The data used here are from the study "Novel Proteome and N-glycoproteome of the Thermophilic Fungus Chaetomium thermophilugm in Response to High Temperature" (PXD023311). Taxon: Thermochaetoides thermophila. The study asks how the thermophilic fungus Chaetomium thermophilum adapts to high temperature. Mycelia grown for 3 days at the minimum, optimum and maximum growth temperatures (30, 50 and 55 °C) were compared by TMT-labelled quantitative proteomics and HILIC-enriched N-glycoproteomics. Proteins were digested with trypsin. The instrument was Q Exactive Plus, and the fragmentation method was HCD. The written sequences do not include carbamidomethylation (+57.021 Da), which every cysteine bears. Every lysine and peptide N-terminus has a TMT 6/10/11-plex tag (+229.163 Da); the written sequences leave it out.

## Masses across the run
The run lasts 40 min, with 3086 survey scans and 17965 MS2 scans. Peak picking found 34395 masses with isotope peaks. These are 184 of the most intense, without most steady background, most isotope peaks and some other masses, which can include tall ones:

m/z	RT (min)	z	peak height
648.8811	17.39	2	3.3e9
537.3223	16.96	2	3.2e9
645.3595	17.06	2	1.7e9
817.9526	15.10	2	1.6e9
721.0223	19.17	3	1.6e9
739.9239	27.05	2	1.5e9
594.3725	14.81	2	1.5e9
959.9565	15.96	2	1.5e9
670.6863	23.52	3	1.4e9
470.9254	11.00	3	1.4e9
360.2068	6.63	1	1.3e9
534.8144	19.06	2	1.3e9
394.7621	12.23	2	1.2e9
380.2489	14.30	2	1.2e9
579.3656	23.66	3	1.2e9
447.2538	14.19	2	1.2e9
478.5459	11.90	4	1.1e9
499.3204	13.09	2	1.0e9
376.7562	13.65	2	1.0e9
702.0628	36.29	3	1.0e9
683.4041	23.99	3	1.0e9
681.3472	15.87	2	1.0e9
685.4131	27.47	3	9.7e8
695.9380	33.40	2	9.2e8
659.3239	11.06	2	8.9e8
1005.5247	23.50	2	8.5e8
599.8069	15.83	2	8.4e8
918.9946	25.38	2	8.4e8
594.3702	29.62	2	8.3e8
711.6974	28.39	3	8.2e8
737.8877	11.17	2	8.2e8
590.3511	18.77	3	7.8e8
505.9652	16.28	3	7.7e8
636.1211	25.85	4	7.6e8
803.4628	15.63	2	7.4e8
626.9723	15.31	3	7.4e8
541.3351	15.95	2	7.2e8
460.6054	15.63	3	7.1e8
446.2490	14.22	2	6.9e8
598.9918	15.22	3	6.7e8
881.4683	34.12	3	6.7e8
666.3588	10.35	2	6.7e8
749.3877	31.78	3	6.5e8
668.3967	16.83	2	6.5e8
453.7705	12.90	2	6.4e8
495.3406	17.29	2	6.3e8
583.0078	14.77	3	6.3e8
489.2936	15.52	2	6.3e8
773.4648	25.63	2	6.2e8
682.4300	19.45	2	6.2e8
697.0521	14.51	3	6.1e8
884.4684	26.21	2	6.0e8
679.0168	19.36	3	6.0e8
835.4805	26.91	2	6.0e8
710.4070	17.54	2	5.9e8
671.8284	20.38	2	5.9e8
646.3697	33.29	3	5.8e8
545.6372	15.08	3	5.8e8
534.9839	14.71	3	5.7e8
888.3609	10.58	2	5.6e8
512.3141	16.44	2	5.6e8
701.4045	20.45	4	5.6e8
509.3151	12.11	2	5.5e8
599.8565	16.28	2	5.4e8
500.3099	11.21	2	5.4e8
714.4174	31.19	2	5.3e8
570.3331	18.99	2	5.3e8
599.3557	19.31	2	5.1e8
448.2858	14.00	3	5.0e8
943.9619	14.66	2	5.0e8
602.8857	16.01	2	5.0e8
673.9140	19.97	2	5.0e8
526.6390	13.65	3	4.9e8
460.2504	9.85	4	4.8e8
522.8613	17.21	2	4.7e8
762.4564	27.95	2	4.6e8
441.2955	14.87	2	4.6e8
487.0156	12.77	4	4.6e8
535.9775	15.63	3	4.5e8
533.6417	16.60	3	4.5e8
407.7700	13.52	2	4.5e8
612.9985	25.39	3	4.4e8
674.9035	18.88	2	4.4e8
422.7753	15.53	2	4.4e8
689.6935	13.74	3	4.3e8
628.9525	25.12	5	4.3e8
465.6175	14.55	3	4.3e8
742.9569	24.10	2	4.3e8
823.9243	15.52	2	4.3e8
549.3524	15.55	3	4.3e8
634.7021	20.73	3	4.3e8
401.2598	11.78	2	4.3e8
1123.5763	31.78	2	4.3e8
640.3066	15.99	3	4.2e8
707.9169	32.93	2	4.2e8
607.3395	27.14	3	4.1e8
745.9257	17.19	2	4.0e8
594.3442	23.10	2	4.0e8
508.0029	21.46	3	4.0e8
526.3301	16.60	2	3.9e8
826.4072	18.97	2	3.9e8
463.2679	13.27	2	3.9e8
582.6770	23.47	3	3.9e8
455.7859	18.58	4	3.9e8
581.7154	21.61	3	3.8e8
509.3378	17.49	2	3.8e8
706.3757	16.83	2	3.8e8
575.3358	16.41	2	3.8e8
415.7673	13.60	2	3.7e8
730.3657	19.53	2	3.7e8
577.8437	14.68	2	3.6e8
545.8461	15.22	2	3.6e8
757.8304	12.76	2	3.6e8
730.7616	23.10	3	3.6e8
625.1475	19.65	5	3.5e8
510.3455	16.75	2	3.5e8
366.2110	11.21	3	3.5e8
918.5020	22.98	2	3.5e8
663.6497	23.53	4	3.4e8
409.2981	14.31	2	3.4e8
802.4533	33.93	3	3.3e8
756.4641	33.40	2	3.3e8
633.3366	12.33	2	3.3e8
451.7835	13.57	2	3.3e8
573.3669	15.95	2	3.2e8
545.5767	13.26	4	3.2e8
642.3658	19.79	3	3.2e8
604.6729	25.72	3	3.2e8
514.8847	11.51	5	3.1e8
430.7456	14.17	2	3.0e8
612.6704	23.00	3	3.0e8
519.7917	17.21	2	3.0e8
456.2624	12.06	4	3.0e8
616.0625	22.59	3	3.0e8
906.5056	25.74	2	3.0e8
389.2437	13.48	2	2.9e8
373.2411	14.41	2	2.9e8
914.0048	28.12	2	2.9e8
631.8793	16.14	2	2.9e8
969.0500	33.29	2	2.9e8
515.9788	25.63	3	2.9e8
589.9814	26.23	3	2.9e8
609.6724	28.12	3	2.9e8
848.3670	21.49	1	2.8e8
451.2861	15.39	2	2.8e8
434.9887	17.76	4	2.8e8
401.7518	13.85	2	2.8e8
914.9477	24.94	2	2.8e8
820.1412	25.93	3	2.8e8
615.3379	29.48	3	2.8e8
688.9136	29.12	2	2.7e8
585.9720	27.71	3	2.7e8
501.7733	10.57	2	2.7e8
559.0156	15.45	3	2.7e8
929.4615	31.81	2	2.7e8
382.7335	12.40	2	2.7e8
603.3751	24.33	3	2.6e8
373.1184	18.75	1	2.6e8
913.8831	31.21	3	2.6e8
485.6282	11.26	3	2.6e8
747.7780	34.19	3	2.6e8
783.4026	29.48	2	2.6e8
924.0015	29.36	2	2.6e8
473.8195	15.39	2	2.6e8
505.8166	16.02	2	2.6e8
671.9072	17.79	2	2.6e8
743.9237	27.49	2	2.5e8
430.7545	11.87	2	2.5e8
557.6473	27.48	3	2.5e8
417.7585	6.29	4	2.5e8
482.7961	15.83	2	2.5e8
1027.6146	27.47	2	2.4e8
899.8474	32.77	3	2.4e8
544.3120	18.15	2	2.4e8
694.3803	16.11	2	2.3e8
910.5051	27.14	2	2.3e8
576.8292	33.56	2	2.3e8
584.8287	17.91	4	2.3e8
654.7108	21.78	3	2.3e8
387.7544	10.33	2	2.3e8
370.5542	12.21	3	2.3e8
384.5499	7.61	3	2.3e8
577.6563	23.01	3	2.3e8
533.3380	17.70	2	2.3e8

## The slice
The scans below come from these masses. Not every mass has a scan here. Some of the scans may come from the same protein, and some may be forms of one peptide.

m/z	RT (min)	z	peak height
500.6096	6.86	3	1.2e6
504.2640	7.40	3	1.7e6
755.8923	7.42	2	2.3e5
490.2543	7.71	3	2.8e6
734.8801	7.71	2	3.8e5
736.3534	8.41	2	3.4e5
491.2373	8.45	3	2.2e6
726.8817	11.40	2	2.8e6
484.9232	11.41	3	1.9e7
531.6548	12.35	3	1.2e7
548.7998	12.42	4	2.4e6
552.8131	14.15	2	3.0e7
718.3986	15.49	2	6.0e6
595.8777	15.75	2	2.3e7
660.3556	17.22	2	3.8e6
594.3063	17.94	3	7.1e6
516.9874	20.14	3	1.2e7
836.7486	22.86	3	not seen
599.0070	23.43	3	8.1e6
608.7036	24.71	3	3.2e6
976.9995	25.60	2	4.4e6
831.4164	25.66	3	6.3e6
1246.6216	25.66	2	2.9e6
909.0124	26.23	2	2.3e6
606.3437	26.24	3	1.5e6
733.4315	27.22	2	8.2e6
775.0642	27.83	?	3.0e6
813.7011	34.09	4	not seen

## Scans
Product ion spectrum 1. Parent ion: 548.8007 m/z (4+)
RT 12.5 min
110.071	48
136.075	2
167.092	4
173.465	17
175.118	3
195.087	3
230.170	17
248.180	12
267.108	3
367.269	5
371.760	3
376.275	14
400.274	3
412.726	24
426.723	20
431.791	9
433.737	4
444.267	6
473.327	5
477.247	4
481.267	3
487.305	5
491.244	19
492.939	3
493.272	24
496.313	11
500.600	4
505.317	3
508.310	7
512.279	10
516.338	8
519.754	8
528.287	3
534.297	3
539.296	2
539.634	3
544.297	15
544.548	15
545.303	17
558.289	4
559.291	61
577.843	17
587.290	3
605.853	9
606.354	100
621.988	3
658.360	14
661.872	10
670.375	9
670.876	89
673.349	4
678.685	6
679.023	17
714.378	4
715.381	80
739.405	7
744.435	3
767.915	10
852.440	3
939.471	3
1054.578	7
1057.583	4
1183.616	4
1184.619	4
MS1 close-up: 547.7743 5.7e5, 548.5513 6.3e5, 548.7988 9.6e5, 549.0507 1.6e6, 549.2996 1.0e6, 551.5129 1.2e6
Fragment matches:
376.28 y1 +K
367.27 y2^2 +K
431.79 y3^2 +E
496.31 y4^2 +E
577.84 y5^2 +Y
606.35 y6^2 +G
670.88 y7^2 +E
739.41 y8^2 +H
493.27 y8^3
767.92 y9^2 +G
512.28 y9^3
545.30 y10^3 +V
621.99 y12^3 +DD
444.27 b2 +VD
559.29 b3 +D
658.36 b4 +V
715.38 b5 +G
852.44 b6 +H
426.72 b6^2
491.24 b7^2 +E
519.75 b8^2 +G
487.31 y4-18^2
661.87 y7-18^2
544.30 prec-18^4
544.55 prec-17^4
167.09 GH-28 internal
195.09 GH internal
267.11 HE internal
110.07 immonium H
136.08 immonium Y
230.17 cleaved tag
First choice: VDDVGHEGYEEKK
Estimated probability: 0.99
Next best: none in contention
Protein: Putative very-long-chain protein (CTHT_0040520, G0SA02, Chaetomium thermophilum)

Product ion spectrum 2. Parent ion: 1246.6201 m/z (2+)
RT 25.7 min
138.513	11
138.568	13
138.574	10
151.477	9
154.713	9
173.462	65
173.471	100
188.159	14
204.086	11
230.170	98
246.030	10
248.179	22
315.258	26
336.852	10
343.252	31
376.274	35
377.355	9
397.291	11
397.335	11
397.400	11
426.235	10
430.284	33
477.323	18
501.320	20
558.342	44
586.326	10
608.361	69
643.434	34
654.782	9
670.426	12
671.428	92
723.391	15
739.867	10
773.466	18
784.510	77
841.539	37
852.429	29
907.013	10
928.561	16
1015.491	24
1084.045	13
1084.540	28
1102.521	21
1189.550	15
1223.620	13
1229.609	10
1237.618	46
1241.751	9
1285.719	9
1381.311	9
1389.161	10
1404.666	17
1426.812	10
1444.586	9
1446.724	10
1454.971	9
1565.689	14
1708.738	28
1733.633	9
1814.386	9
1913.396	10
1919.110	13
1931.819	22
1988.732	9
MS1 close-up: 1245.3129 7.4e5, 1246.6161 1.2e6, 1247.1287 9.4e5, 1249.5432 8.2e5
Fragment matches:
376.27 y1 +K
477.32 y2 +T
608.36 y3 +M
723.39 y4 +D
852.43 y5 +E
1015.49 y6 +Y
1102.52 y7 +S
1189.55 y8 +S
1708.74 y13
343.25 b1 +L
430.28 b2 +S
501.32 b3 +A
558.34 b4 +G
671.43 b5 +L
784.51 b6 +I
928.56 b8 +GS
315.26 a1
643.43 a5
1237.62 prec-18^2
230.17 cleaved tag
First choice: LSAGLIGSCTNSSYEDMTK
Estimated probability: 0.99
Next best: none in contention
Protein: Aconitate hydratase, mitochondrial (CTHT_0062780, G0SE79, Chaetomium thermophilum)

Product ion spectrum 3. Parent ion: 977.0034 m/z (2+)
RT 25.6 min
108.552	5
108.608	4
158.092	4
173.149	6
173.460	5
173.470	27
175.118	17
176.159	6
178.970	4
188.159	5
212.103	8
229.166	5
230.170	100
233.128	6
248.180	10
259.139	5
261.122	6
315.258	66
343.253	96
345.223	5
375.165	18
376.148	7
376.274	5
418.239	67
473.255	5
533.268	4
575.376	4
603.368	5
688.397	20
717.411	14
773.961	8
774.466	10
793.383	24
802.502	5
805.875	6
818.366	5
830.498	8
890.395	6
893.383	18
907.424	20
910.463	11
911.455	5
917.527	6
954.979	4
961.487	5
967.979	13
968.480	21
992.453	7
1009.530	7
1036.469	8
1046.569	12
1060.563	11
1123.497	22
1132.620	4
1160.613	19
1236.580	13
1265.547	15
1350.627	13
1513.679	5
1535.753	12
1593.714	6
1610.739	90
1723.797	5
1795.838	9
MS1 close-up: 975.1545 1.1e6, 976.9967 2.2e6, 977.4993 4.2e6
Fragment matches:
175.12 y1 +R
418.24 y4 +AAT
533.27 y5 +D
793.38 y7 +PY
907.42 y8 +N
1036.47 y9 +E
1123.50 y10 +S
1236.58 y11 +L
1350.63 y12 +N
1513.68 y13 +Y
1610.74 y14 +P
805.88 y14^2
343.25 b1 +L
603.37 b3 +PY
717.41 b4 +N
830.50 b5 +L
917.53 b6 +S
1046.57 b7 +E
1160.61 b8 +N
1535.75 b11 +PYD
158.09 y1-17
259.14 y2-17
890.40 y8-17
1593.71 y14-17
315.26 a1
575.38 a3
802.50 a5
1132.62 a8
968.48 prec-17^2
212.10 NP internal
233.13 PY-28 internal
261.12 PY internal
375.17 PYN internal
376.15 PYD internal
230.17 cleaved tag
First choice: LPYNLSENPYDAATR
Estimated probability: 0.90
Next best: none in contention
Protein: Putative ubiquitin binding protein (CTHT_0004050, G0RZS8, Chaetomium thermophilum)

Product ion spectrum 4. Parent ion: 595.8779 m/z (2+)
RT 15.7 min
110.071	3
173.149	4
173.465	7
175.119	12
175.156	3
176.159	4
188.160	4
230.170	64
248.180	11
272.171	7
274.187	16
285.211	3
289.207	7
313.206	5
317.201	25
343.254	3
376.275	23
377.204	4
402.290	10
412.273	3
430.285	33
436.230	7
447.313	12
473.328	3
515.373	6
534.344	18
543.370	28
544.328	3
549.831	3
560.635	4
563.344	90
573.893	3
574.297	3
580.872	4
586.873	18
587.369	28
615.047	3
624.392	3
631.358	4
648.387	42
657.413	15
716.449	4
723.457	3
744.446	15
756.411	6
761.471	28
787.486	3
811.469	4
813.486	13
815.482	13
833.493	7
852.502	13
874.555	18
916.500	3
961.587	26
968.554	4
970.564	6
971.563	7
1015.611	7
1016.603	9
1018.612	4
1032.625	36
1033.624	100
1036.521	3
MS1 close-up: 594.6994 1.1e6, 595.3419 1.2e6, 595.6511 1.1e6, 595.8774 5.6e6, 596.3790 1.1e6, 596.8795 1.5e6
Fragment matches:
376.28 y1 +K
447.31 y2 +A
534.34 y3 +S
648.39 y4 +N
761.47 y5 +I
874.56 y6 +L
317.20 b1 +S
430.29 b2 +L
543.37 b3 +I
657.41 b4 +N
744.45 b5 +S
815.48 b6 +A
631.36 y4-17
412.27 b2-18
289.21 a1
402.29 a2
515.37 a3
716.45 a5
787.49 a6
586.87 prec-18^2
587.37 prec-17^2
230.17 cleaved tag
First choice: SLINSAK
Estimated probability: 0.99
Next best: none in contention
Protein: Putative very-long-chain protein (CTHT_0040520, G0SA02, Chaetomium thermophilum)

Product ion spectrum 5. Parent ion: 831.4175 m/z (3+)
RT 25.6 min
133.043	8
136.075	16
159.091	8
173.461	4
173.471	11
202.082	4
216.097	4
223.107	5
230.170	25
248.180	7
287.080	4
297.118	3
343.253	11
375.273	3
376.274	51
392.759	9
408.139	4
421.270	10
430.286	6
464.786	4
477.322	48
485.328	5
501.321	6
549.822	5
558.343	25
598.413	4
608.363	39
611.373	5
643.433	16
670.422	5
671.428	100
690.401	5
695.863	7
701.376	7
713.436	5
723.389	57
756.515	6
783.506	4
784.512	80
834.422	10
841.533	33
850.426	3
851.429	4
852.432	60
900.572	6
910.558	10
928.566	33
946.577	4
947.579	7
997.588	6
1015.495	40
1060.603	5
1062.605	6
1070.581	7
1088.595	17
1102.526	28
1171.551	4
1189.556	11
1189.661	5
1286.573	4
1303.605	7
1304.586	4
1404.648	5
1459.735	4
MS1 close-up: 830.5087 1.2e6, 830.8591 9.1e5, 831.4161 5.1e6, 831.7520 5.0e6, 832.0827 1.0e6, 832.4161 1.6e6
The same neutral mass as scan 2, at another charge and at about the same time. Recurring here: scan 2's y1, y2, y3, y4, y5, y6, y7 and y8.
Fragment matches:
376.27 y1 +K
477.32 y2 +T
608.36 y3 +M
723.39 y4 +D
852.43 y5 +E
1015.50 y6 +Y
1102.53 y7 +S
1189.56 y8 +S
1303.61 y9 +N
1404.65 y10 +T
343.25 b1 +L
430.29 b2 +S
501.32 b3 +A
558.34 b4 +G
671.43 b5 +L
784.51 b6 +I
841.53 b7 +G
928.57 b8 +S
1088.60 b9 +C
834.42 y5-18
1171.55 y8-18
1286.57 y9-17
910.56 b8-18
1070.58 b9-18
1459.74 b13-18
643.43 a5
756.52 a6
900.57 a8
1060.60 a9
202.08 NS internal
216.10 TN internal
408.14 YED internal
133.04 immonium C(cam)
136.08 immonium Y
230.17 cleaved tag
First choice: LSAGLIGSCTNSSYEDMTK
Estimated probability: 0.99
Next best: none in contention
Protein: Aconitate hydratase, mitochondrial (CTHT_0062780, G0SE79, Chaetomium thermophilum)

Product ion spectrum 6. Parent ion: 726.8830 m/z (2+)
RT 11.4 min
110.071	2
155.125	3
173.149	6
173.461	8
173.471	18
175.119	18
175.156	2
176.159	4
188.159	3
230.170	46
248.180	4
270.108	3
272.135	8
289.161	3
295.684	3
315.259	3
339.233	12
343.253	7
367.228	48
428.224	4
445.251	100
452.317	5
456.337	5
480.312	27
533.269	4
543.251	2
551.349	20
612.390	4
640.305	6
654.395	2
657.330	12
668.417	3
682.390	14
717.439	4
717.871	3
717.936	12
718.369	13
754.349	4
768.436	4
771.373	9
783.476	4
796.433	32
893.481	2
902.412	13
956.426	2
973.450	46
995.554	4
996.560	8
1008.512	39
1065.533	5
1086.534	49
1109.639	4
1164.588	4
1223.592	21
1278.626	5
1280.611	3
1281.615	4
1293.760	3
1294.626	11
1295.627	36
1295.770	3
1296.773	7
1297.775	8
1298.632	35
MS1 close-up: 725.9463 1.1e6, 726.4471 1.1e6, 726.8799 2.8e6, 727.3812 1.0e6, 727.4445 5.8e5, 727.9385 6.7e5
Fragment matches:
175.12 y1 +R
289.16 y2 +N
445.25 y4 +GV
657.33 y6 +PD
771.37 y7 +N
902.41 y8 +M
973.45 y9 +A
1086.53 y10 +I
367.23 b1 +H
480.31 b2 +I
551.35 b3 +A
682.39 b4 +M
796.43 b5 +N
893.48 b6 +P
1008.51 b7 +D
1065.53 b8 +G
533.27 b8^2
272.14 y2-17
428.22 y4-17
543.25 y5-17
640.31 y6-17
754.35 y7-17
956.43 y9-17
339.23 a1
452.32 a2
654.40 a4
768.44 a5
717.87 prec-18^2
718.37 prec-17^2
270.11 PDG internal
110.07 immonium H
230.17 cleaved tag
First choice: HIAMNPDGVNR
Estimated probability: 0.99
Next best: none in contention
Protein: Putative ubiquitin binding protein (CTHT_0004050, G0RZS8, Chaetomium thermophilum)

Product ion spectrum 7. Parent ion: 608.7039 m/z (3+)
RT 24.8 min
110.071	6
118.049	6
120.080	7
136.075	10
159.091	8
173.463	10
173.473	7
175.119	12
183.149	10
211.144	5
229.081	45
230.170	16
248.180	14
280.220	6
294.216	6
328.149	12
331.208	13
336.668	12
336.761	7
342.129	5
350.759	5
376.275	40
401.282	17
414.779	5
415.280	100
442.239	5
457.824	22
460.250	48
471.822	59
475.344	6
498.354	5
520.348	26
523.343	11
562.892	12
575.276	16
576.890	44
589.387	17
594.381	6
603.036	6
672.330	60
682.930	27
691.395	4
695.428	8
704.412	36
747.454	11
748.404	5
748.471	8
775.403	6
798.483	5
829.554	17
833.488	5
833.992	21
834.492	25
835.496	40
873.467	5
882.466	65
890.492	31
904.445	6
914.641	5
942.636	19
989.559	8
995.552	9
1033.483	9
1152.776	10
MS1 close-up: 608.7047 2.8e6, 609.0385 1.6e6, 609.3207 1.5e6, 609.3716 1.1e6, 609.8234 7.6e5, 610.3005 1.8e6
Fragment matches:
175.12 y1 +R
331.21 y3 +VG
460.25 y4 +E
575.28 y5 +N(+0.98)
672.33 y6 +P
336.67 y6^2
882.47 y8 +PL
995.55 y9 +I
294.22 b1^2 +K
350.76 b2^2 +I
829.55 b3 +E
415.28 b3^2
942.64 b4 +I
471.82 b4^2
520.35 b5^2 +P
1152.78 b6 +L
576.89 b6^2
682.93 b8^2 +PN(+0.98)
747.45 b9^2 +E
442.24 y4-18
914.64 a4
183.15 IP-28 internal
211.14 IP internal
342.13 PN(+0.98)E internal
230.17 cleaved tag
First choice: KIEIPLPN(+0.98)EVGR
Estimated probability: 0.99
Next best: none in contention
Protein: 26S protease subunit RPT4 (26S protease subunit SUG2)-like protein (CTHT_0003750, G0RZQ0, Chaetomium thermophilum)

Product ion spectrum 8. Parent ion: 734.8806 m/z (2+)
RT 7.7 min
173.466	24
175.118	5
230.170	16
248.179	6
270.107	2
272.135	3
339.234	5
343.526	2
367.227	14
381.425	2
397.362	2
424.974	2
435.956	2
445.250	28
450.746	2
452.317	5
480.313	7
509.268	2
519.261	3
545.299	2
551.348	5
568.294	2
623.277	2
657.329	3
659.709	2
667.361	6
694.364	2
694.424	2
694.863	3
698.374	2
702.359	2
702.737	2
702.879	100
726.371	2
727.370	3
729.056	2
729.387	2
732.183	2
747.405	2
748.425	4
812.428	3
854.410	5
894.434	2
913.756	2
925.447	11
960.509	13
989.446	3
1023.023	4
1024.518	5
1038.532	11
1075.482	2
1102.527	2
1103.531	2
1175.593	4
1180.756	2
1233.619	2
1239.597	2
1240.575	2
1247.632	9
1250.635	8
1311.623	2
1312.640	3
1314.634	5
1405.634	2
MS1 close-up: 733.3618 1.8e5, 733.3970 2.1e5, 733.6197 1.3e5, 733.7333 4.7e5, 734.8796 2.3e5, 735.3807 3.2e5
Relative to scan 6, this peptide measures about 16.00 Da heavier. Recurring here: scan 6's b1, b2, b3, y1, y4 and y6. Shifted by that mass: scan 6's b5 to 812.43, y9 to 989.45, y10 to 1102.53.
Fragment matches:
175.12 y1 +R
445.25 y4 +GVN
657.33 y6 +PD
989.45 y9 +AM(+15.99)N
1102.53 y10 +I
367.23 b1 +H
480.31 b2 +I
551.35 b3 +A
812.43 b5 +M(+15.99)N
272.14 y2-17
854.41 y8-64
925.45 y9-64
1038.53 y10-64
748.43 b5-64
960.51 b7-64
339.23 a1
452.32 a2
702.88 prec-64^2
726.37 prec-17^2
270.11 PDG internal
230.17 cleaved tag
1103.53 y10 M+1
First choice: HIAM(+15.99)NPDGVNR
Estimated probability: 0.99
Next best: none in contention
Protein: Putative ubiquitin binding protein (CTHT_0004050, G0RZS8, Chaetomium thermophilum)

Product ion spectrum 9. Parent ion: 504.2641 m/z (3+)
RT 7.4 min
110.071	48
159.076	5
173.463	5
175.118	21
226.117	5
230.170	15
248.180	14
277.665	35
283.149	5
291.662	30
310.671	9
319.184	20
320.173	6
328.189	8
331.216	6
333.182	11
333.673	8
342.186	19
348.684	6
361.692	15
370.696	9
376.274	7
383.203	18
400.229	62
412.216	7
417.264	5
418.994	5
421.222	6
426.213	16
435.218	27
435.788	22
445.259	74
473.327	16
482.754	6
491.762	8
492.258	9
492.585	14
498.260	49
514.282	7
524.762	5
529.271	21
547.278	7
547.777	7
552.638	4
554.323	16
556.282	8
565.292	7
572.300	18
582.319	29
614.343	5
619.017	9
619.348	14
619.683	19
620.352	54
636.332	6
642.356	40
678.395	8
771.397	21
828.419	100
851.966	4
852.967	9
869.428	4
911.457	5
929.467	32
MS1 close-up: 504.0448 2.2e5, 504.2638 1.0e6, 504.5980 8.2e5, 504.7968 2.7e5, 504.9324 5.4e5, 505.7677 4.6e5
Fragment matches:
175.12 y1 +R
400.23 y3 +PQ
529.27 y4 +E
642.36 y5 +L
771.40 y6 +E
828.42 y7 +G
929.47 y8 +T
331.22 b1 +T
445.26 b2 +N
582.32 b3 +H
291.66 b3^2
342.19 b4^2 +T
370.70 b5^2 +G
869.43 b6 +E
435.22 b6^2
491.76 b7^2 +L
556.28 b8^2 +E
383.20 y3-17
911.46 y8-18
524.76 y9-18^2
565.29 b3-17
283.15 b3-17^2
333.18 b4-18^2
333.67 b4-17^2
361.69 b5-18^2
426.21 b6-18^2
482.75 b7-18^2
547.28 b8-18^2
417.26 a2
554.32 a3
498.26 prec-18^3
159.08 TG internal
226.12 PQ internal
110.07 immonium H
230.17 cleaved tag
547.78 b8-18^2 M+1
First choice: TNHTGELEPQR
Estimated probability: 0.99
Next best: none in contention
Protein: Putative ubiquitin binding protein (CTHT_0004050, G0RZS8, Chaetomium thermophilum)

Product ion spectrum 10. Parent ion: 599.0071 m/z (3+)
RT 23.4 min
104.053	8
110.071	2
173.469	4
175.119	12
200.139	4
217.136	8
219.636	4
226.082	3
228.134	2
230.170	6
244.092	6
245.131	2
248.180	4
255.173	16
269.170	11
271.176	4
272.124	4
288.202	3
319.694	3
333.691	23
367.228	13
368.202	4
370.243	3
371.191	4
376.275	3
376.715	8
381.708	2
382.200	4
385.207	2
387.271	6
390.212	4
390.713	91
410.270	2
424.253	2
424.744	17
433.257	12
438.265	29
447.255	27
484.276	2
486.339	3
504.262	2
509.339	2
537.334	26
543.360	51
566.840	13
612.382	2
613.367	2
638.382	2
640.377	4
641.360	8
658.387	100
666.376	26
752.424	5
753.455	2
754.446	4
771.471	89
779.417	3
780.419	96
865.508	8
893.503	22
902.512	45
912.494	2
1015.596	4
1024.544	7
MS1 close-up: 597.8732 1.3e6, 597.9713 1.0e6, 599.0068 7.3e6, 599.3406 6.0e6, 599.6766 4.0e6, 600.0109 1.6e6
Fragment matches:
175.12 y1 +R
288.20 y2 +I
387.27 y3 +V
486.34 y4 +V
543.36 y5 +G
658.39 y6 +N(+0.98)
771.47 y7 +L
902.51 y8 +M
1015.60 y9 +I
367.23 b1 +H
438.27 b2 +A
219.64 b2^2
537.33 b3 +V
269.17 b3^2
666.38 b4 +E
333.69 b4^2
780.42 b5 +N
390.71 b5^2
893.50 b6 +I
447.26 b6^2
1024.54 b7 +M
271.18 y2-17
370.24 y3-17
641.36 y6-17
754.45 y7-17
381.71 b5-18^2
382.20 b5-17^2
504.26 b7-17^2
410.27 a2
509.34 a3
638.38 a4
752.42 a5
865.51 a6
200.14 NI-28 internal
217.14 IM-28 internal
226.08 EN-18 internal
228.13 NI internal
244.09 EN internal
245.13 IM internal
272.12 N(+0.98)GV internal
371.19 N(+0.98)GVV internal
385.21 LN(+0.98)GV internal
104.05 immonium M
110.07 immonium H
230.17 cleaved tag
First choice: HAVENIMLN(+0.98)GVVIR
Estimated probability: 0.99
Next best: none in contention
Protein: Ketoreductase domain-containing protein (CTHT_0073890, G0SHZ1, Chaetomium thermophilum)

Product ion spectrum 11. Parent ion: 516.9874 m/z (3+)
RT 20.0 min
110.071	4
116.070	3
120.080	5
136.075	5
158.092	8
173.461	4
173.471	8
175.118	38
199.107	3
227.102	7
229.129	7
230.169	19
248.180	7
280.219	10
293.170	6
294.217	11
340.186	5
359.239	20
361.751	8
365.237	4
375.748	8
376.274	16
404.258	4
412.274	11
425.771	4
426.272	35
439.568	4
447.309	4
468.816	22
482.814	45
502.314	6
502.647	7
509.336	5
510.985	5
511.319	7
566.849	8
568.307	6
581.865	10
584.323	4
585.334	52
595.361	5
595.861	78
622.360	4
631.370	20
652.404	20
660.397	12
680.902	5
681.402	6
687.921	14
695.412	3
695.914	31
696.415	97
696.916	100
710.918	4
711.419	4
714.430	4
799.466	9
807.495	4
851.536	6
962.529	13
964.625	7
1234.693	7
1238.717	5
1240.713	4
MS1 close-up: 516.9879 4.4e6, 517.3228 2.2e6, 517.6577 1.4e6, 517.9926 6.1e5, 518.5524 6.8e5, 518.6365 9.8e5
Fragment matches:
175.12 y1 +R
359.24 y3 +LA
585.33 y5 +PE
293.17 y5^2
799.47 y7 +TI
962.53 y8 +Y
294.22 b1^2 +K
375.75 b2^2 +Y
851.54 b3 +T
426.27 b3^2
964.63 b4 +I
482.81 b4^2
595.86 b6^2 +PE
652.40 b7^2 +L
687.92 b8^2 +A
158.09 y1-17
229.13 y2-17
568.31 y5-17
510.99 prec-18^3
199.11 PE-28 internal
227.10 PE internal
340.19 IPE internal
136.08 immonium Y
230.17 cleaved tag
511.32 prec-18^3 M+1
First choice: KYTIPELAR
Estimated probability: 0.99
Next best: none in contention
Protein: Aconitate hydratase, mitochondrial (CTHT_0062780, G0SE79, Chaetomium thermophilum)

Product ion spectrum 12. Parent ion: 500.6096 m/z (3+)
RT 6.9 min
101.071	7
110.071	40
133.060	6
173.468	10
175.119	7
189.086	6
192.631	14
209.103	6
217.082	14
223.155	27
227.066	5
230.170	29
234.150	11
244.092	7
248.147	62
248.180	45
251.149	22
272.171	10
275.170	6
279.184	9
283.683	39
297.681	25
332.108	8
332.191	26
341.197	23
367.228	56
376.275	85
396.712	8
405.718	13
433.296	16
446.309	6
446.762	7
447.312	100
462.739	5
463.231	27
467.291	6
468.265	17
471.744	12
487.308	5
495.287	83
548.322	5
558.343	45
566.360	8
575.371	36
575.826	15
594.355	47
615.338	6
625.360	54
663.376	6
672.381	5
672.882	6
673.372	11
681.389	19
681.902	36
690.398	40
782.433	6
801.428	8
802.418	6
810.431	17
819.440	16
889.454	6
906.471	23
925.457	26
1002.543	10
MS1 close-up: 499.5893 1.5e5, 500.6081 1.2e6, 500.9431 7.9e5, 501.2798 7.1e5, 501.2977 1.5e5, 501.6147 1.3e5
Fragment matches:
376.28 y1 +K
447.31 y2 +A
575.37 y3 +Q
690.40 y4 +D
819.44 y5 +E
906.47 y6 +S
367.23 b1 +H
495.29 b2 +Q
248.15 b2^2
594.36 b3 +V
297.68 b3^2
681.39 b4 +S
341.20 b4^2
810.43 b5 +E
405.72 b5^2
925.46 b6 +D
463.23 b6^2
558.34 y3-17
672.38 y4-18
673.37 y4-17
801.43 y5-18
802.42 y5-17
663.38 b4-18
332.19 b4-18^2
396.71 b5-18^2
467.29 a2
566.36 a3
782.43 a5
189.09 SE-28 internal
217.08 SE internal
244.09 DQ internal
332.11 SED internal
101.07 immonium Q
110.07 immonium H
230.17 cleaved tag
First choice: HQVSEDQAK
Estimated probability: 0.99
Next best: none in contention
Protein: Aconitate hydratase, mitochondrial (CTHT_0062780, G0SE79, Chaetomium thermophilum)

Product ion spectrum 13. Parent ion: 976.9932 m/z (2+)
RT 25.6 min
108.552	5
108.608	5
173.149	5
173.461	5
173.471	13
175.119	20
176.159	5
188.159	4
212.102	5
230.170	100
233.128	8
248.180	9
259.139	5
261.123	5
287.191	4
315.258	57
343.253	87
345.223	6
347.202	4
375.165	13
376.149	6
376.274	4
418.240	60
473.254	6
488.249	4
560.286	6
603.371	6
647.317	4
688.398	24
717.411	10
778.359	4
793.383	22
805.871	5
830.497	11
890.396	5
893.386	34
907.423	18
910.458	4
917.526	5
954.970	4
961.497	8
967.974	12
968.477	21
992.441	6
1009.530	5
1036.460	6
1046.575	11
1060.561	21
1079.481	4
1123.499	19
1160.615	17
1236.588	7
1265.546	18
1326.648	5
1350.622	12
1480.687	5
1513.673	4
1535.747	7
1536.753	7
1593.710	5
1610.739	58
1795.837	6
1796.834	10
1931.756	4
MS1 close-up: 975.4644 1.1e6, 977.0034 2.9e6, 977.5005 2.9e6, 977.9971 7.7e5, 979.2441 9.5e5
The same precursor as scan 3 and at about the same time. The peaks in common include scan 3's y8, y9, y10, y11, y12, y13, y14 and y14^2.
Fragment matches:
175.12 y1 +R
347.20 y3 +AT
418.24 y4 +A
793.38 y7 +PYD
907.42 y8 +N
1036.46 y9 +E
1123.50 y10 +S
1236.59 y11 +L
1350.62 y12 +N
1513.67 y13 +Y
1610.74 y14 +P
805.87 y14^2
343.25 b1 +L
603.37 b3 +PY
717.41 b4 +N
830.50 b5 +L
917.53 b6 +S
1046.58 b7 +E
1160.62 b8 +N
1535.75 b11 +PYD
259.14 y2-17
890.40 y8-17
1593.71 y14-17
315.26 a1
968.48 prec-17^2
212.10 NP internal
233.13 PY-28 internal
261.12 PY internal
375.17 PYN internal
376.15 PYD internal
488.25 PYNL internal
230.17 cleaved tag
1536.75 b11 M+1
First choice: LPYNLSENPYDAATR
Estimated probability: 0.99
Next best: none in contention
Protein: Putative ubiquitin binding protein (CTHT_0004050, G0RZS8, Chaetomium thermophilum)

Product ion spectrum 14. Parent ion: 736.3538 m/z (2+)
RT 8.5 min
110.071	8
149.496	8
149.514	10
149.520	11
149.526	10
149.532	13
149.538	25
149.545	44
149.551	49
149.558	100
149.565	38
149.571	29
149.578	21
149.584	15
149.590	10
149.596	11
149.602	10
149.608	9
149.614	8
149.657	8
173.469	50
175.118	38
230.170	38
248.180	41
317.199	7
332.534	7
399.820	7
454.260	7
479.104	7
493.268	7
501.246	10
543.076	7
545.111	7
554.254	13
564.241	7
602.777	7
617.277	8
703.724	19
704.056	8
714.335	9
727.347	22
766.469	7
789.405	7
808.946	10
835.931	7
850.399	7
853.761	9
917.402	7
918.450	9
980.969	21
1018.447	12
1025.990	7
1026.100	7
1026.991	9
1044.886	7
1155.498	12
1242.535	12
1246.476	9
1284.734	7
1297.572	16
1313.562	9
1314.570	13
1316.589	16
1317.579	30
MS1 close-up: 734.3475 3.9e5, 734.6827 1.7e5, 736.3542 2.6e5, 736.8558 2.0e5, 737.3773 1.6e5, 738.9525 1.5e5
Fragment matches:
175.12 y1 +R
554.25 y4 +TYD
917.40 y7 +YAE
1018.45 y8 +T
1155.50 y9 +H
317.20 b1 +S
454.26 b2 +H
789.41 b5 +TYA
918.45 b6 +E
1297.57 b9 +TYD
501.25 b7-18^2
727.35 prec-18^2
110.07 immonium H
230.17 cleaved tag
First choice: SHTYAETYDR
Estimated probability: 0.99
Next best: none in contention
Protein: Putative very-long-chain protein (CTHT_0040520, G0SA02, Chaetomium thermophilum)

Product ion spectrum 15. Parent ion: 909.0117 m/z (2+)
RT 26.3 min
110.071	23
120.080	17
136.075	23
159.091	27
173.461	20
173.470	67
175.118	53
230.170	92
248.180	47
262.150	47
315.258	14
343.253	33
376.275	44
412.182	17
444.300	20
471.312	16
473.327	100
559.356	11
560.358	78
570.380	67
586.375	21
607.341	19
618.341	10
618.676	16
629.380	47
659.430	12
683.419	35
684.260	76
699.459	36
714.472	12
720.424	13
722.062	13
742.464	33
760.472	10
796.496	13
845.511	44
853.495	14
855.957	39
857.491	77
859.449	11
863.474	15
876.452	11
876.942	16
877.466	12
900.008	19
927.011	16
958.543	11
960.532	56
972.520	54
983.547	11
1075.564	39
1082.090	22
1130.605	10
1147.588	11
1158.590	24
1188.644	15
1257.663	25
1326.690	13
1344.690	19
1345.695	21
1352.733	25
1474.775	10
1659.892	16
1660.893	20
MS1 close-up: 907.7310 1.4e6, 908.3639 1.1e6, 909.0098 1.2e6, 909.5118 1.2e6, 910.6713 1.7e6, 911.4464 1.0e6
Fragment matches:
376.28 y1 +K
473.33 y2 +P
560.36 y3 +S
659.43 y4 +V
845.51 y5 +W
960.53 y6 +D
1075.56 y7 +N(+0.98)
1188.64 y8 +L
1474.78 y11 +TGQ
343.25 b1 +L
444.30 b2 +T
629.38 b4 +GQ
742.46 b5 +L
857.49 b6 +N(+0.98)
972.52 b7 +D
1158.59 b8 +W
1257.66 b9 +V
1344.69 b10 +S
1326.69 b10-18
315.26 a1
714.47 a5
1130.61 a8
900.01 prec-18^2
159.09 immonium W
230.17 cleaved tag
1345.70 b10 M+1
First choice: LTGQLN(+0.98)DWVSPK
Estimated probability: 0.99
Next best: none in contention
Protein: Aconitate hydratase, mitochondrial (CTHT_0062780, G0SE79, Chaetomium thermophilum)

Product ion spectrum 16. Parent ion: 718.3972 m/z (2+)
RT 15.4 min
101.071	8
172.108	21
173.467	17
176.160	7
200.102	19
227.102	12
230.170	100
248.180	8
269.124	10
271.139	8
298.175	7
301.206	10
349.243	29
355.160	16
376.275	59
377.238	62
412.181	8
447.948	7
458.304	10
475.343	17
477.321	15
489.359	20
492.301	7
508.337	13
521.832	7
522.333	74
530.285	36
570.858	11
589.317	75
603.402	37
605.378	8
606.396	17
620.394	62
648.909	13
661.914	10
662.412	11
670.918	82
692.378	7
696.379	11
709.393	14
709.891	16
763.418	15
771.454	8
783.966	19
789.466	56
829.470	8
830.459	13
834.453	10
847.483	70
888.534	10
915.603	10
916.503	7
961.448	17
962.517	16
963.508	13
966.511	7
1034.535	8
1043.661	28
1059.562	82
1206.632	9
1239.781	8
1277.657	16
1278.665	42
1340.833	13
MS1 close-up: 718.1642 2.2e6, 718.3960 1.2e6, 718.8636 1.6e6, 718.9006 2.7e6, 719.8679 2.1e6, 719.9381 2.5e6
Fragment matches:
376.28 y1 +K
477.32 y2 +T
605.38 y3 +Q
847.48 y5 +QN
962.52 y6 +N(+0.98)
1059.56 y7 +P
530.29 y7^2
377.24 b1 +F
589.32 b3 +PN(+0.98)
829.47 y5-18
830.46 y5-17
349.24 a1
709.39 prec-18^2
709.89 prec-17^2
101.07 immonium Q
230.17 cleaved tag
First choice: FPN(+0.98)QNQTK
Estimated probability: 0.99
Next best: none in contention
Protein: Cytochrome c oxidase subunit (CTHT_0002630, G0RZE0, Chaetomium thermophilum)

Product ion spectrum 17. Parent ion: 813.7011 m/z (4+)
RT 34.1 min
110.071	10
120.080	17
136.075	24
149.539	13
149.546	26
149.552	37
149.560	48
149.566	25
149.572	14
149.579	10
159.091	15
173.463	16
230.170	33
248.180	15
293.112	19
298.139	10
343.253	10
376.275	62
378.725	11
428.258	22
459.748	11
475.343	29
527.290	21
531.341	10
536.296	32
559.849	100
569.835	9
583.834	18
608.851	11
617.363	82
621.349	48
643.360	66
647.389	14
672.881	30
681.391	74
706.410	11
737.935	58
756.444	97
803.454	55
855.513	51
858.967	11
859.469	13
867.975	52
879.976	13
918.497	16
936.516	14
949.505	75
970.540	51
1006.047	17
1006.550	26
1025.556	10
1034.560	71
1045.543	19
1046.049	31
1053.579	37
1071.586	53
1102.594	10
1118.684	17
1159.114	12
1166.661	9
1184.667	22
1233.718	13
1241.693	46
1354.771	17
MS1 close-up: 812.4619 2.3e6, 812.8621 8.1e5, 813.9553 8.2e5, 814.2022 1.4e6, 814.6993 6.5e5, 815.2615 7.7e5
Fragment matches:
376.28 y1 +K
475.34 y2 +V
647.39 y4 +GD
531.34 y6^2 +GK
1118.68 y7 +G
559.85 y7^2
1233.72 y8 +N(+0.98)
617.36 y8^2
681.39 y9^2 +Q
737.94 y10^2 +L
803.45 y11^2 +M
867.98 y12^2 +E
949.51 y13^2 +Y
1006.05 y14^2 +L
1034.56 y15^2 +G
343.25 b1 +I
643.36 b5
756.44 b6 +I
855.51 b7 +V
970.54 b8 +D
1071.59 b9 +T
1184.67 b10 +I
1241.69 b11 +G
1354.77 b12 +L
608.85 y8-17^2
672.88 y9-17^2
858.97 y12-18^2
859.47 y12-17^2
1025.56 y15-18^2
1053.58 b9-18
1166.66 b10-18
293.11 YE internal
136.08 immonium Y
230.17 cleaved tag
1006.55 y14^2 M+1
First choice: IGAGDIVDTIGLYEMLQN(+0.98)GGKGDVK
Estimated probability: 0.99
Next best: none in contention
Protein: Aconitate hydratase, mitochondrial (CTHT_0062780, G0SE79, Chaetomium thermophilum)

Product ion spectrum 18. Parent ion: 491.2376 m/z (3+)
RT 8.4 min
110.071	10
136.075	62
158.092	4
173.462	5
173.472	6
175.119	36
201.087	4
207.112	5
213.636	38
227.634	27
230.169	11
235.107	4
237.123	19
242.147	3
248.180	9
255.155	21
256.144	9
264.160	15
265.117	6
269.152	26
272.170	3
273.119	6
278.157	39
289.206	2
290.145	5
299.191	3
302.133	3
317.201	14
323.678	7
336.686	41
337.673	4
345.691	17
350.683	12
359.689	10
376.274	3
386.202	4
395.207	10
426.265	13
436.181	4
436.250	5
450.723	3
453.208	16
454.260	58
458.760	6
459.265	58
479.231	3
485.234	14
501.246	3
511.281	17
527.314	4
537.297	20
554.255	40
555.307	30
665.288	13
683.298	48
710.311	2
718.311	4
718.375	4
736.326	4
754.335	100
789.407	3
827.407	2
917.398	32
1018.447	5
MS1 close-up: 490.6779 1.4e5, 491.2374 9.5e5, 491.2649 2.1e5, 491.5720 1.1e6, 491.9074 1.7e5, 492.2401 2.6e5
The same neutral mass as scan 14, at another charge and at about the same time. The peaks in common include scan 14's b1, b2, b5, y1, y4, y7 and y8.
Fragment matches:
175.12 y1 +R
290.15 y2 +D
453.21 y3 +Y
554.26 y4 +T
683.30 y5 +E
754.34 y6 +A
917.40 y7 +Y
1018.45 y8 +T
317.20 b1 +S
454.26 b2 +H
227.63 b2^2
555.31 b3 +T
278.16 b3^2
718.38 b4 +Y
359.69 b4^2
789.41 b5 +A
395.21 b5^2
158.09 y1-17
273.12 y2-17
436.18 y3-17
665.29 y5-18
736.33 y6-18
436.25 b2-18
537.30 b3-18
269.15 b3-18^2
350.68 b4-18^2
386.20 b5-18^2
450.72 b6-18^2
501.25 b7-18^2
289.21 a1
426.27 a2
527.31 a3
485.23 prec-18^3
201.09 AE internal
207.11 YA-28 internal
235.11 YA internal
237.12 TY-28 internal
265.12 TY internal
302.13 AET internal
110.07 immonium H
136.08 immonium Y
230.17 cleaved tag
First choice: SHTYAETYDR
Estimated probability: 0.99
Next best: none in contention
Protein: Putative very-long-chain protein (CTHT_0040520, G0SA02, Chaetomium thermophilum)

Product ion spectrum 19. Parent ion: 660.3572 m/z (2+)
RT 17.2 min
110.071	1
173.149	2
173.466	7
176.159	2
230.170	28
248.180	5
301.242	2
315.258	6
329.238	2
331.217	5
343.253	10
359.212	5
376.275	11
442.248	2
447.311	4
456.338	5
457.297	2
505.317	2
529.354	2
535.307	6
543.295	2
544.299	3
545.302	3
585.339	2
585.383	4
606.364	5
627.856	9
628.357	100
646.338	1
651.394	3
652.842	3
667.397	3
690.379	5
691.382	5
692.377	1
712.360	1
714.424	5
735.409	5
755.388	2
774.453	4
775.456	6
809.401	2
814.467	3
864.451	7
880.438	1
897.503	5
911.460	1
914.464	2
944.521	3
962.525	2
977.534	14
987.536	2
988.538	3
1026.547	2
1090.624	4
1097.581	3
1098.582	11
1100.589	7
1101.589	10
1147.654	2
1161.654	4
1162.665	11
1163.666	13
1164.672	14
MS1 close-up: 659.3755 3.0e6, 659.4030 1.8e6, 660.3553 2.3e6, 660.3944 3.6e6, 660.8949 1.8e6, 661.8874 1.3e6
Fragment matches:
376.28 y1 +K
447.31 y2 +A
667.40 y4 +GY
814.47 y5 +F
359.21 b1 +E
897.50 y6-64
442.25 b2-64
646.34 b4-64
809.40 b5-64
880.44 b6-64
331.22 a1
628.36 prec-64^2
230.17 cleaved tag
First choice: EM(+15.99)FGYAK
Estimated probability: 0.90
Next best: none in contention
Protein: 26S protease subunit RPT4 (26S protease subunit SUG2)-like protein (CTHT_0003750, G0RZQ0, Chaetomium thermophilum)
Probably co-isolated: IIEETEK, charge 2, m/z 660.39; its peaks: b2 456.34, y2 505.32, b3 585.38, y3 606.36, b4 714.42, y4 735.41, y5 864.45, y6 977.53

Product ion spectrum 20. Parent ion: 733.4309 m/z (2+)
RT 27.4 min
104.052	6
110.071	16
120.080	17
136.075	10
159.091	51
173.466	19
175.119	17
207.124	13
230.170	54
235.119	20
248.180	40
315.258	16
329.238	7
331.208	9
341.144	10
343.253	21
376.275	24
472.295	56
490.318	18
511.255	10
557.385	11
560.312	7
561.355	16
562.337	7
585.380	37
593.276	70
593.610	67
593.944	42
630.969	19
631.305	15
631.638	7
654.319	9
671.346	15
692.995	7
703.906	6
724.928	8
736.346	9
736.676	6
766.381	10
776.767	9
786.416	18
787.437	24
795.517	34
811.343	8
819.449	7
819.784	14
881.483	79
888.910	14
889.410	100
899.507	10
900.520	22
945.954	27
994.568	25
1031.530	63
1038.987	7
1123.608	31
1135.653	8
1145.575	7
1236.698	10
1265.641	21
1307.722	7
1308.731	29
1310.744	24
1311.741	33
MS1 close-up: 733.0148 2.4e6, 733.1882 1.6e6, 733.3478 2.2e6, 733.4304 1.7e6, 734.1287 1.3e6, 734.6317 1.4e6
Fragment matches:
175.12 y1 +R
331.21 y3 +VG
671.35 y6 +PNE
881.48 y8 +PL
994.57 y9 +I
1123.61 y10 +E
343.25 b1 +I
472.30 b2 +E
585.38 b3 +I
795.52 b5 +PL
1135.65 b8 +PNE
654.32 y6-17
315.26 a1
557.39 a3
341.14 PNE internal
230.17 cleaved tag
First choice: IEIPLPNEVGR
Estimated probability: 0.99
Next best: none in contention
Protein: 26S protease subunit RPT4 (26S protease subunit SUG2)-like protein (CTHT_0003750, G0RZQ0, Chaetomium thermophilum)

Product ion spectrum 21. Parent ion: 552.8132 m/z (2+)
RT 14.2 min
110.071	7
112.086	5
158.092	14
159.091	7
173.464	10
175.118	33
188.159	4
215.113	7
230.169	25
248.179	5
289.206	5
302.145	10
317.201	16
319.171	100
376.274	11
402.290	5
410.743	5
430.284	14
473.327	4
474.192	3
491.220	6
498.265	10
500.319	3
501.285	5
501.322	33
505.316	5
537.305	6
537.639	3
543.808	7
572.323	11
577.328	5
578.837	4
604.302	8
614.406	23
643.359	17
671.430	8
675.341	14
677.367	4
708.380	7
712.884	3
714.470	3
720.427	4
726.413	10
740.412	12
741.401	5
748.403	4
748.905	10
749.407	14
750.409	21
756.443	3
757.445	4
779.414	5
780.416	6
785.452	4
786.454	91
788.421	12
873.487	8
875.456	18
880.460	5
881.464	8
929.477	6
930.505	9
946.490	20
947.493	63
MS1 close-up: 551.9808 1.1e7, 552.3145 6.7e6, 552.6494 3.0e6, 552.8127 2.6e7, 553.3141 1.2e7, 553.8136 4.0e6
Fragment matches:
175.12 y1 +R
319.17 y3 +SG
491.22 y5 +GD
604.30 y6 +I
675.34 y7 +A
788.42 y8 +L
317.20 b1 +S
430.28 b2 +L
501.32 b3 +A
614.41 b4 +I
671.43 b5 +G
786.45 b6 +D
873.49 b7 +S
930.51 b8 +G
158.09 y1-17
215.11 y2-17
302.15 y3-17
474.19 y5-17
289.21 a1
402.29 a2
473.33 a3
543.81 prec-18^2
112.09 immonium R-17
230.17 cleaved tag
First choice: SLAIGDSGR
Estimated probability: 0.99
Next best: none in contention
Protein: Putative very-long-chain protein (CTHT_0040520, G0SA02, Chaetomium thermophilum)

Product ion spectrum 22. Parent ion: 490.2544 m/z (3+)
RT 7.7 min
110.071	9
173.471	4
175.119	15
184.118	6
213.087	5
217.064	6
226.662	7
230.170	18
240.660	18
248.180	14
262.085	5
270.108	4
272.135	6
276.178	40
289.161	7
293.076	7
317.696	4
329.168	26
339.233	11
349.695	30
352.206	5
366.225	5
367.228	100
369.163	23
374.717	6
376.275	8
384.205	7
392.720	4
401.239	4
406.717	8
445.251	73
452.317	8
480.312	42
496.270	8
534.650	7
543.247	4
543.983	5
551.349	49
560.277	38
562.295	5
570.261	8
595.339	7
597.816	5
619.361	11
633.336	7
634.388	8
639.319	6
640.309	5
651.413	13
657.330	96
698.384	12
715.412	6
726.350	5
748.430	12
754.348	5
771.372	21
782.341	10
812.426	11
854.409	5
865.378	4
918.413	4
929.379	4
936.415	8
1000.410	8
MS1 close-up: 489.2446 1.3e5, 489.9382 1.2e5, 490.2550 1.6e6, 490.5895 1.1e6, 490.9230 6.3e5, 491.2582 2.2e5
Same neutral mass as scan 8, at another charge and at about the same time. The peaks in common include that scan's b1, b2, b3, b5, y1, y4 and y6.
Fragment matches:
175.12 y1 +R
289.16 y2 +N
445.25 y4 +GV
560.28 y5 +D
657.33 y6 +P
329.17 y6^2
771.37 y7 +N
918.41 y8 +M(+15.99)
367.23 b1 +H
184.12 b1^2
480.31 b2 +I
240.66 b2^2
551.35 b3 +A
276.18 b3^2
698.38 b4 +M(+15.99)
349.70 b4^2
812.43 b5 +N
406.72 b5^2
272.14 y2-17
543.25 y5-17
639.32 y6-18
640.31 y6-17
754.35 y7-17
854.41 y8-64
634.39 b4-64
748.43 b5-64
339.23 a1
452.32 a2
213.09 PD internal
262.09 M(+15.99)N internal
270.11 PDG internal
110.07 immonium H
230.17 cleaved tag
First choice: HIAM(+15.99)NPDGVNR
Estimated probability: 0.99
Next best: none in contention
Protein: Putative ubiquitin binding protein (CTHT_0004050, G0RZS8, Chaetomium thermophilum)

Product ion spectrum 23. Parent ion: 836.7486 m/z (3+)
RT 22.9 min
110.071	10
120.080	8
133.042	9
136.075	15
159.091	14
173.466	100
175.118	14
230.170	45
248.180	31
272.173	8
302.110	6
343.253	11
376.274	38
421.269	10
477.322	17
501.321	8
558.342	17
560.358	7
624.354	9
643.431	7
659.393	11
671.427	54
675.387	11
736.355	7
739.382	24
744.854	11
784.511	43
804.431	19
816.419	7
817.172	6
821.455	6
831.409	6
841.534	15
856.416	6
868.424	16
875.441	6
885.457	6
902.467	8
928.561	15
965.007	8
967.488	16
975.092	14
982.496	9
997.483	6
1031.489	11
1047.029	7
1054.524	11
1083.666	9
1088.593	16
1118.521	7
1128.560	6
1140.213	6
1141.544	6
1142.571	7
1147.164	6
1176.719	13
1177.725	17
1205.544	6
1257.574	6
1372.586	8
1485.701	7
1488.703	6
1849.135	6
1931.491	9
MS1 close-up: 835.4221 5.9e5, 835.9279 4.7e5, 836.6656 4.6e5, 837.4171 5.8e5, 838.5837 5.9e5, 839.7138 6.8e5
Against scan 5, this peptide measures about 15.99 Da heavier. Recurring here: that scan's b4, b5, b6, b7, b8, b9, y1 and y2. Moved by the same mass: scan 5's y3 to 624.35, y4 to 739.38, y5 to 868.42, y6 to 1031.49, y7 to 1118.52.
Fragment matches:
376.27 y1 +K
477.32 y2 +T
624.35 y3 +M(+15.99)
739.38 y4 +D
868.42 y5 +E
1031.49 y6 +Y
1118.52 y7 +S
1205.54 y8 +S
343.25 b1 +L
501.32 b3 +SA
558.34 b4 +G
671.43 b5 +L
784.51 b6 +I
841.53 b7 +G
928.56 b8 +S
1088.59 b9 +C
560.36 y3-64
675.39 y4-64
804.43 y5-64
967.49 y6-64
1054.52 y7-64
643.43 a5
133.04 immonium C(cam)
136.08 immonium Y
230.17 cleaved tag
First choice: LSAGLIGSCTNSSYEDM(+15.99)TK
Estimated probability: 0.99
Next best: none in contention
Protein: Aconitate hydratase, mitochondrial (CTHT_0062780, G0SE79, Chaetomium thermophilum)

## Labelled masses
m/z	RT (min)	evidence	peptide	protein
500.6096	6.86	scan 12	HQVSEDQAK	Aconitate hydratase, mitochondrial (G0SE79)
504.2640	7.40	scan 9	TNHTGELEPQR	Putative ubiquitin binding protein (G0RZS8)
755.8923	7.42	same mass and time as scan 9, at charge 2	TNHTGELEPQR	Putative ubiquitin binding protein (G0RZS8)
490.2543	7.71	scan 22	HIAM(+15.99)NPDGVNR	Putative ubiquitin binding protein (G0RZS8)
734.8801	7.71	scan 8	HIAM(+15.99)NPDGVNR	Putative ubiquitin binding protein (G0RZS8)
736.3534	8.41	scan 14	SHTYAETYDR	Putative very-long-chain protein (G0SA02)
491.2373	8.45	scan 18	SHTYAETYDR	Putative very-long-chain protein (G0SA02)
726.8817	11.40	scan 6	HIAMNPDGVNR	Putative ubiquitin binding protein (G0RZS8)
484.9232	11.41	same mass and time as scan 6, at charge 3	HIAMNPDGVNR	Putative ubiquitin binding protein (G0RZS8)
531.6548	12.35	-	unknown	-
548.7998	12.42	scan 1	VDDVGHEGYEEKK	Putative very-long-chain protein (G0SA02)
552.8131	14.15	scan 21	SLAIGDSGR	Putative very-long-chain protein (G0SA02)
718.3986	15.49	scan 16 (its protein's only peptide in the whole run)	FPN(+0.98)QNQTK	Cytochrome c oxidase subunit (G0RZE0) (rests on one peptide)
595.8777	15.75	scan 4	SLINSAK	Putative very-long-chain protein (G0SA02)
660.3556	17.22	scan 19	EM(+15.99)FGYAK	26S protease subunit RPT4 (26S protease subunit SUG2)-like protein (G0RZQ0)
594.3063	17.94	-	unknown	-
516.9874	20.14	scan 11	KYTIPELAR	Aconitate hydratase, mitochondrial (G0SE79)
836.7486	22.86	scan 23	LSAGLIGSCTNSSYEDM(+15.99)TK	Aconitate hydratase, mitochondrial (G0SE79)
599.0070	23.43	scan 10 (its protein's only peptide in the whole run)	HAVENIMLN(+0.98)GVVIR	Ketoreductase domain-containing protein (G0SHZ1) (rests on one peptide)
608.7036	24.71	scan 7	KIEIPLPN(+0.98)EVGR	26S protease subunit RPT4 (26S protease subunit SUG2)-like protein (G0RZQ0)
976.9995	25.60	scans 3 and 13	LPYNLSENPYDAATR	Putative ubiquitin binding protein (G0RZS8)
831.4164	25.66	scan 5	LSAGLIGSCTNSSYEDMTK	Aconitate hydratase, mitochondrial (G0SE79)
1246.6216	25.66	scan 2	LSAGLIGSCTNSSYEDMTK	Aconitate hydratase, mitochondrial (G0SE79)
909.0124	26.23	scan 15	LTGQLN(+0.98)DWVSPK	Aconitate hydratase, mitochondrial (G0SE79)
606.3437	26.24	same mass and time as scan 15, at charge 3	LTGQLN(+0.98)DWVSPK	Aconitate hydratase, mitochondrial (G0SE79)
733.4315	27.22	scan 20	IEIPLPNEVGR	26S protease subunit RPT4 (26S protease subunit SUG2)-like protein (G0RZQ0)
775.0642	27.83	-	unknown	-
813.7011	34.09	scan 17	IGAGDIVDTIGLYEMLQN(+0.98)GGKGDVK	Aconitate hydratase, mitochondrial (G0SE79)

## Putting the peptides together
- Scans 1, 4, 14, 18 and 21: 4 peptides of Putative very-long-chain protein (CTHT_0040520, G0SA02, Chaetomium thermophilum). These scans cover residues 79-88, 540-555 and 817-829 of its 893 residues.
- Scans 2, 5, 11, 12, 15, 17 and 23: 5 peptides of Aconitate hydratase, mitochondrial (CTHT_0062780, G0SE79, Chaetomium thermophilum). These scans cover residues 244-255, 399-417, 665-673, 744-768 and 786-794 of its 812 residues.
- Scans 3, 6, 8, 9, 13 and 22: 3 peptides of Putative ubiquitin binding protein (CTHT_0004050, G0RZS8, Chaetomium thermophilum). These scans cover residues 185-195, 433-447 and 533-543 of its 803 residues.
- Scans 7, 19 and 20: 3 peptides of 26S protease subunit RPT4 (26S protease subunit SUG2)-like protein (CTHT_0003750, G0RZQ0, Chaetomium thermophilum). These scans cover residues 219-225 and 300-311 of its 391 residues.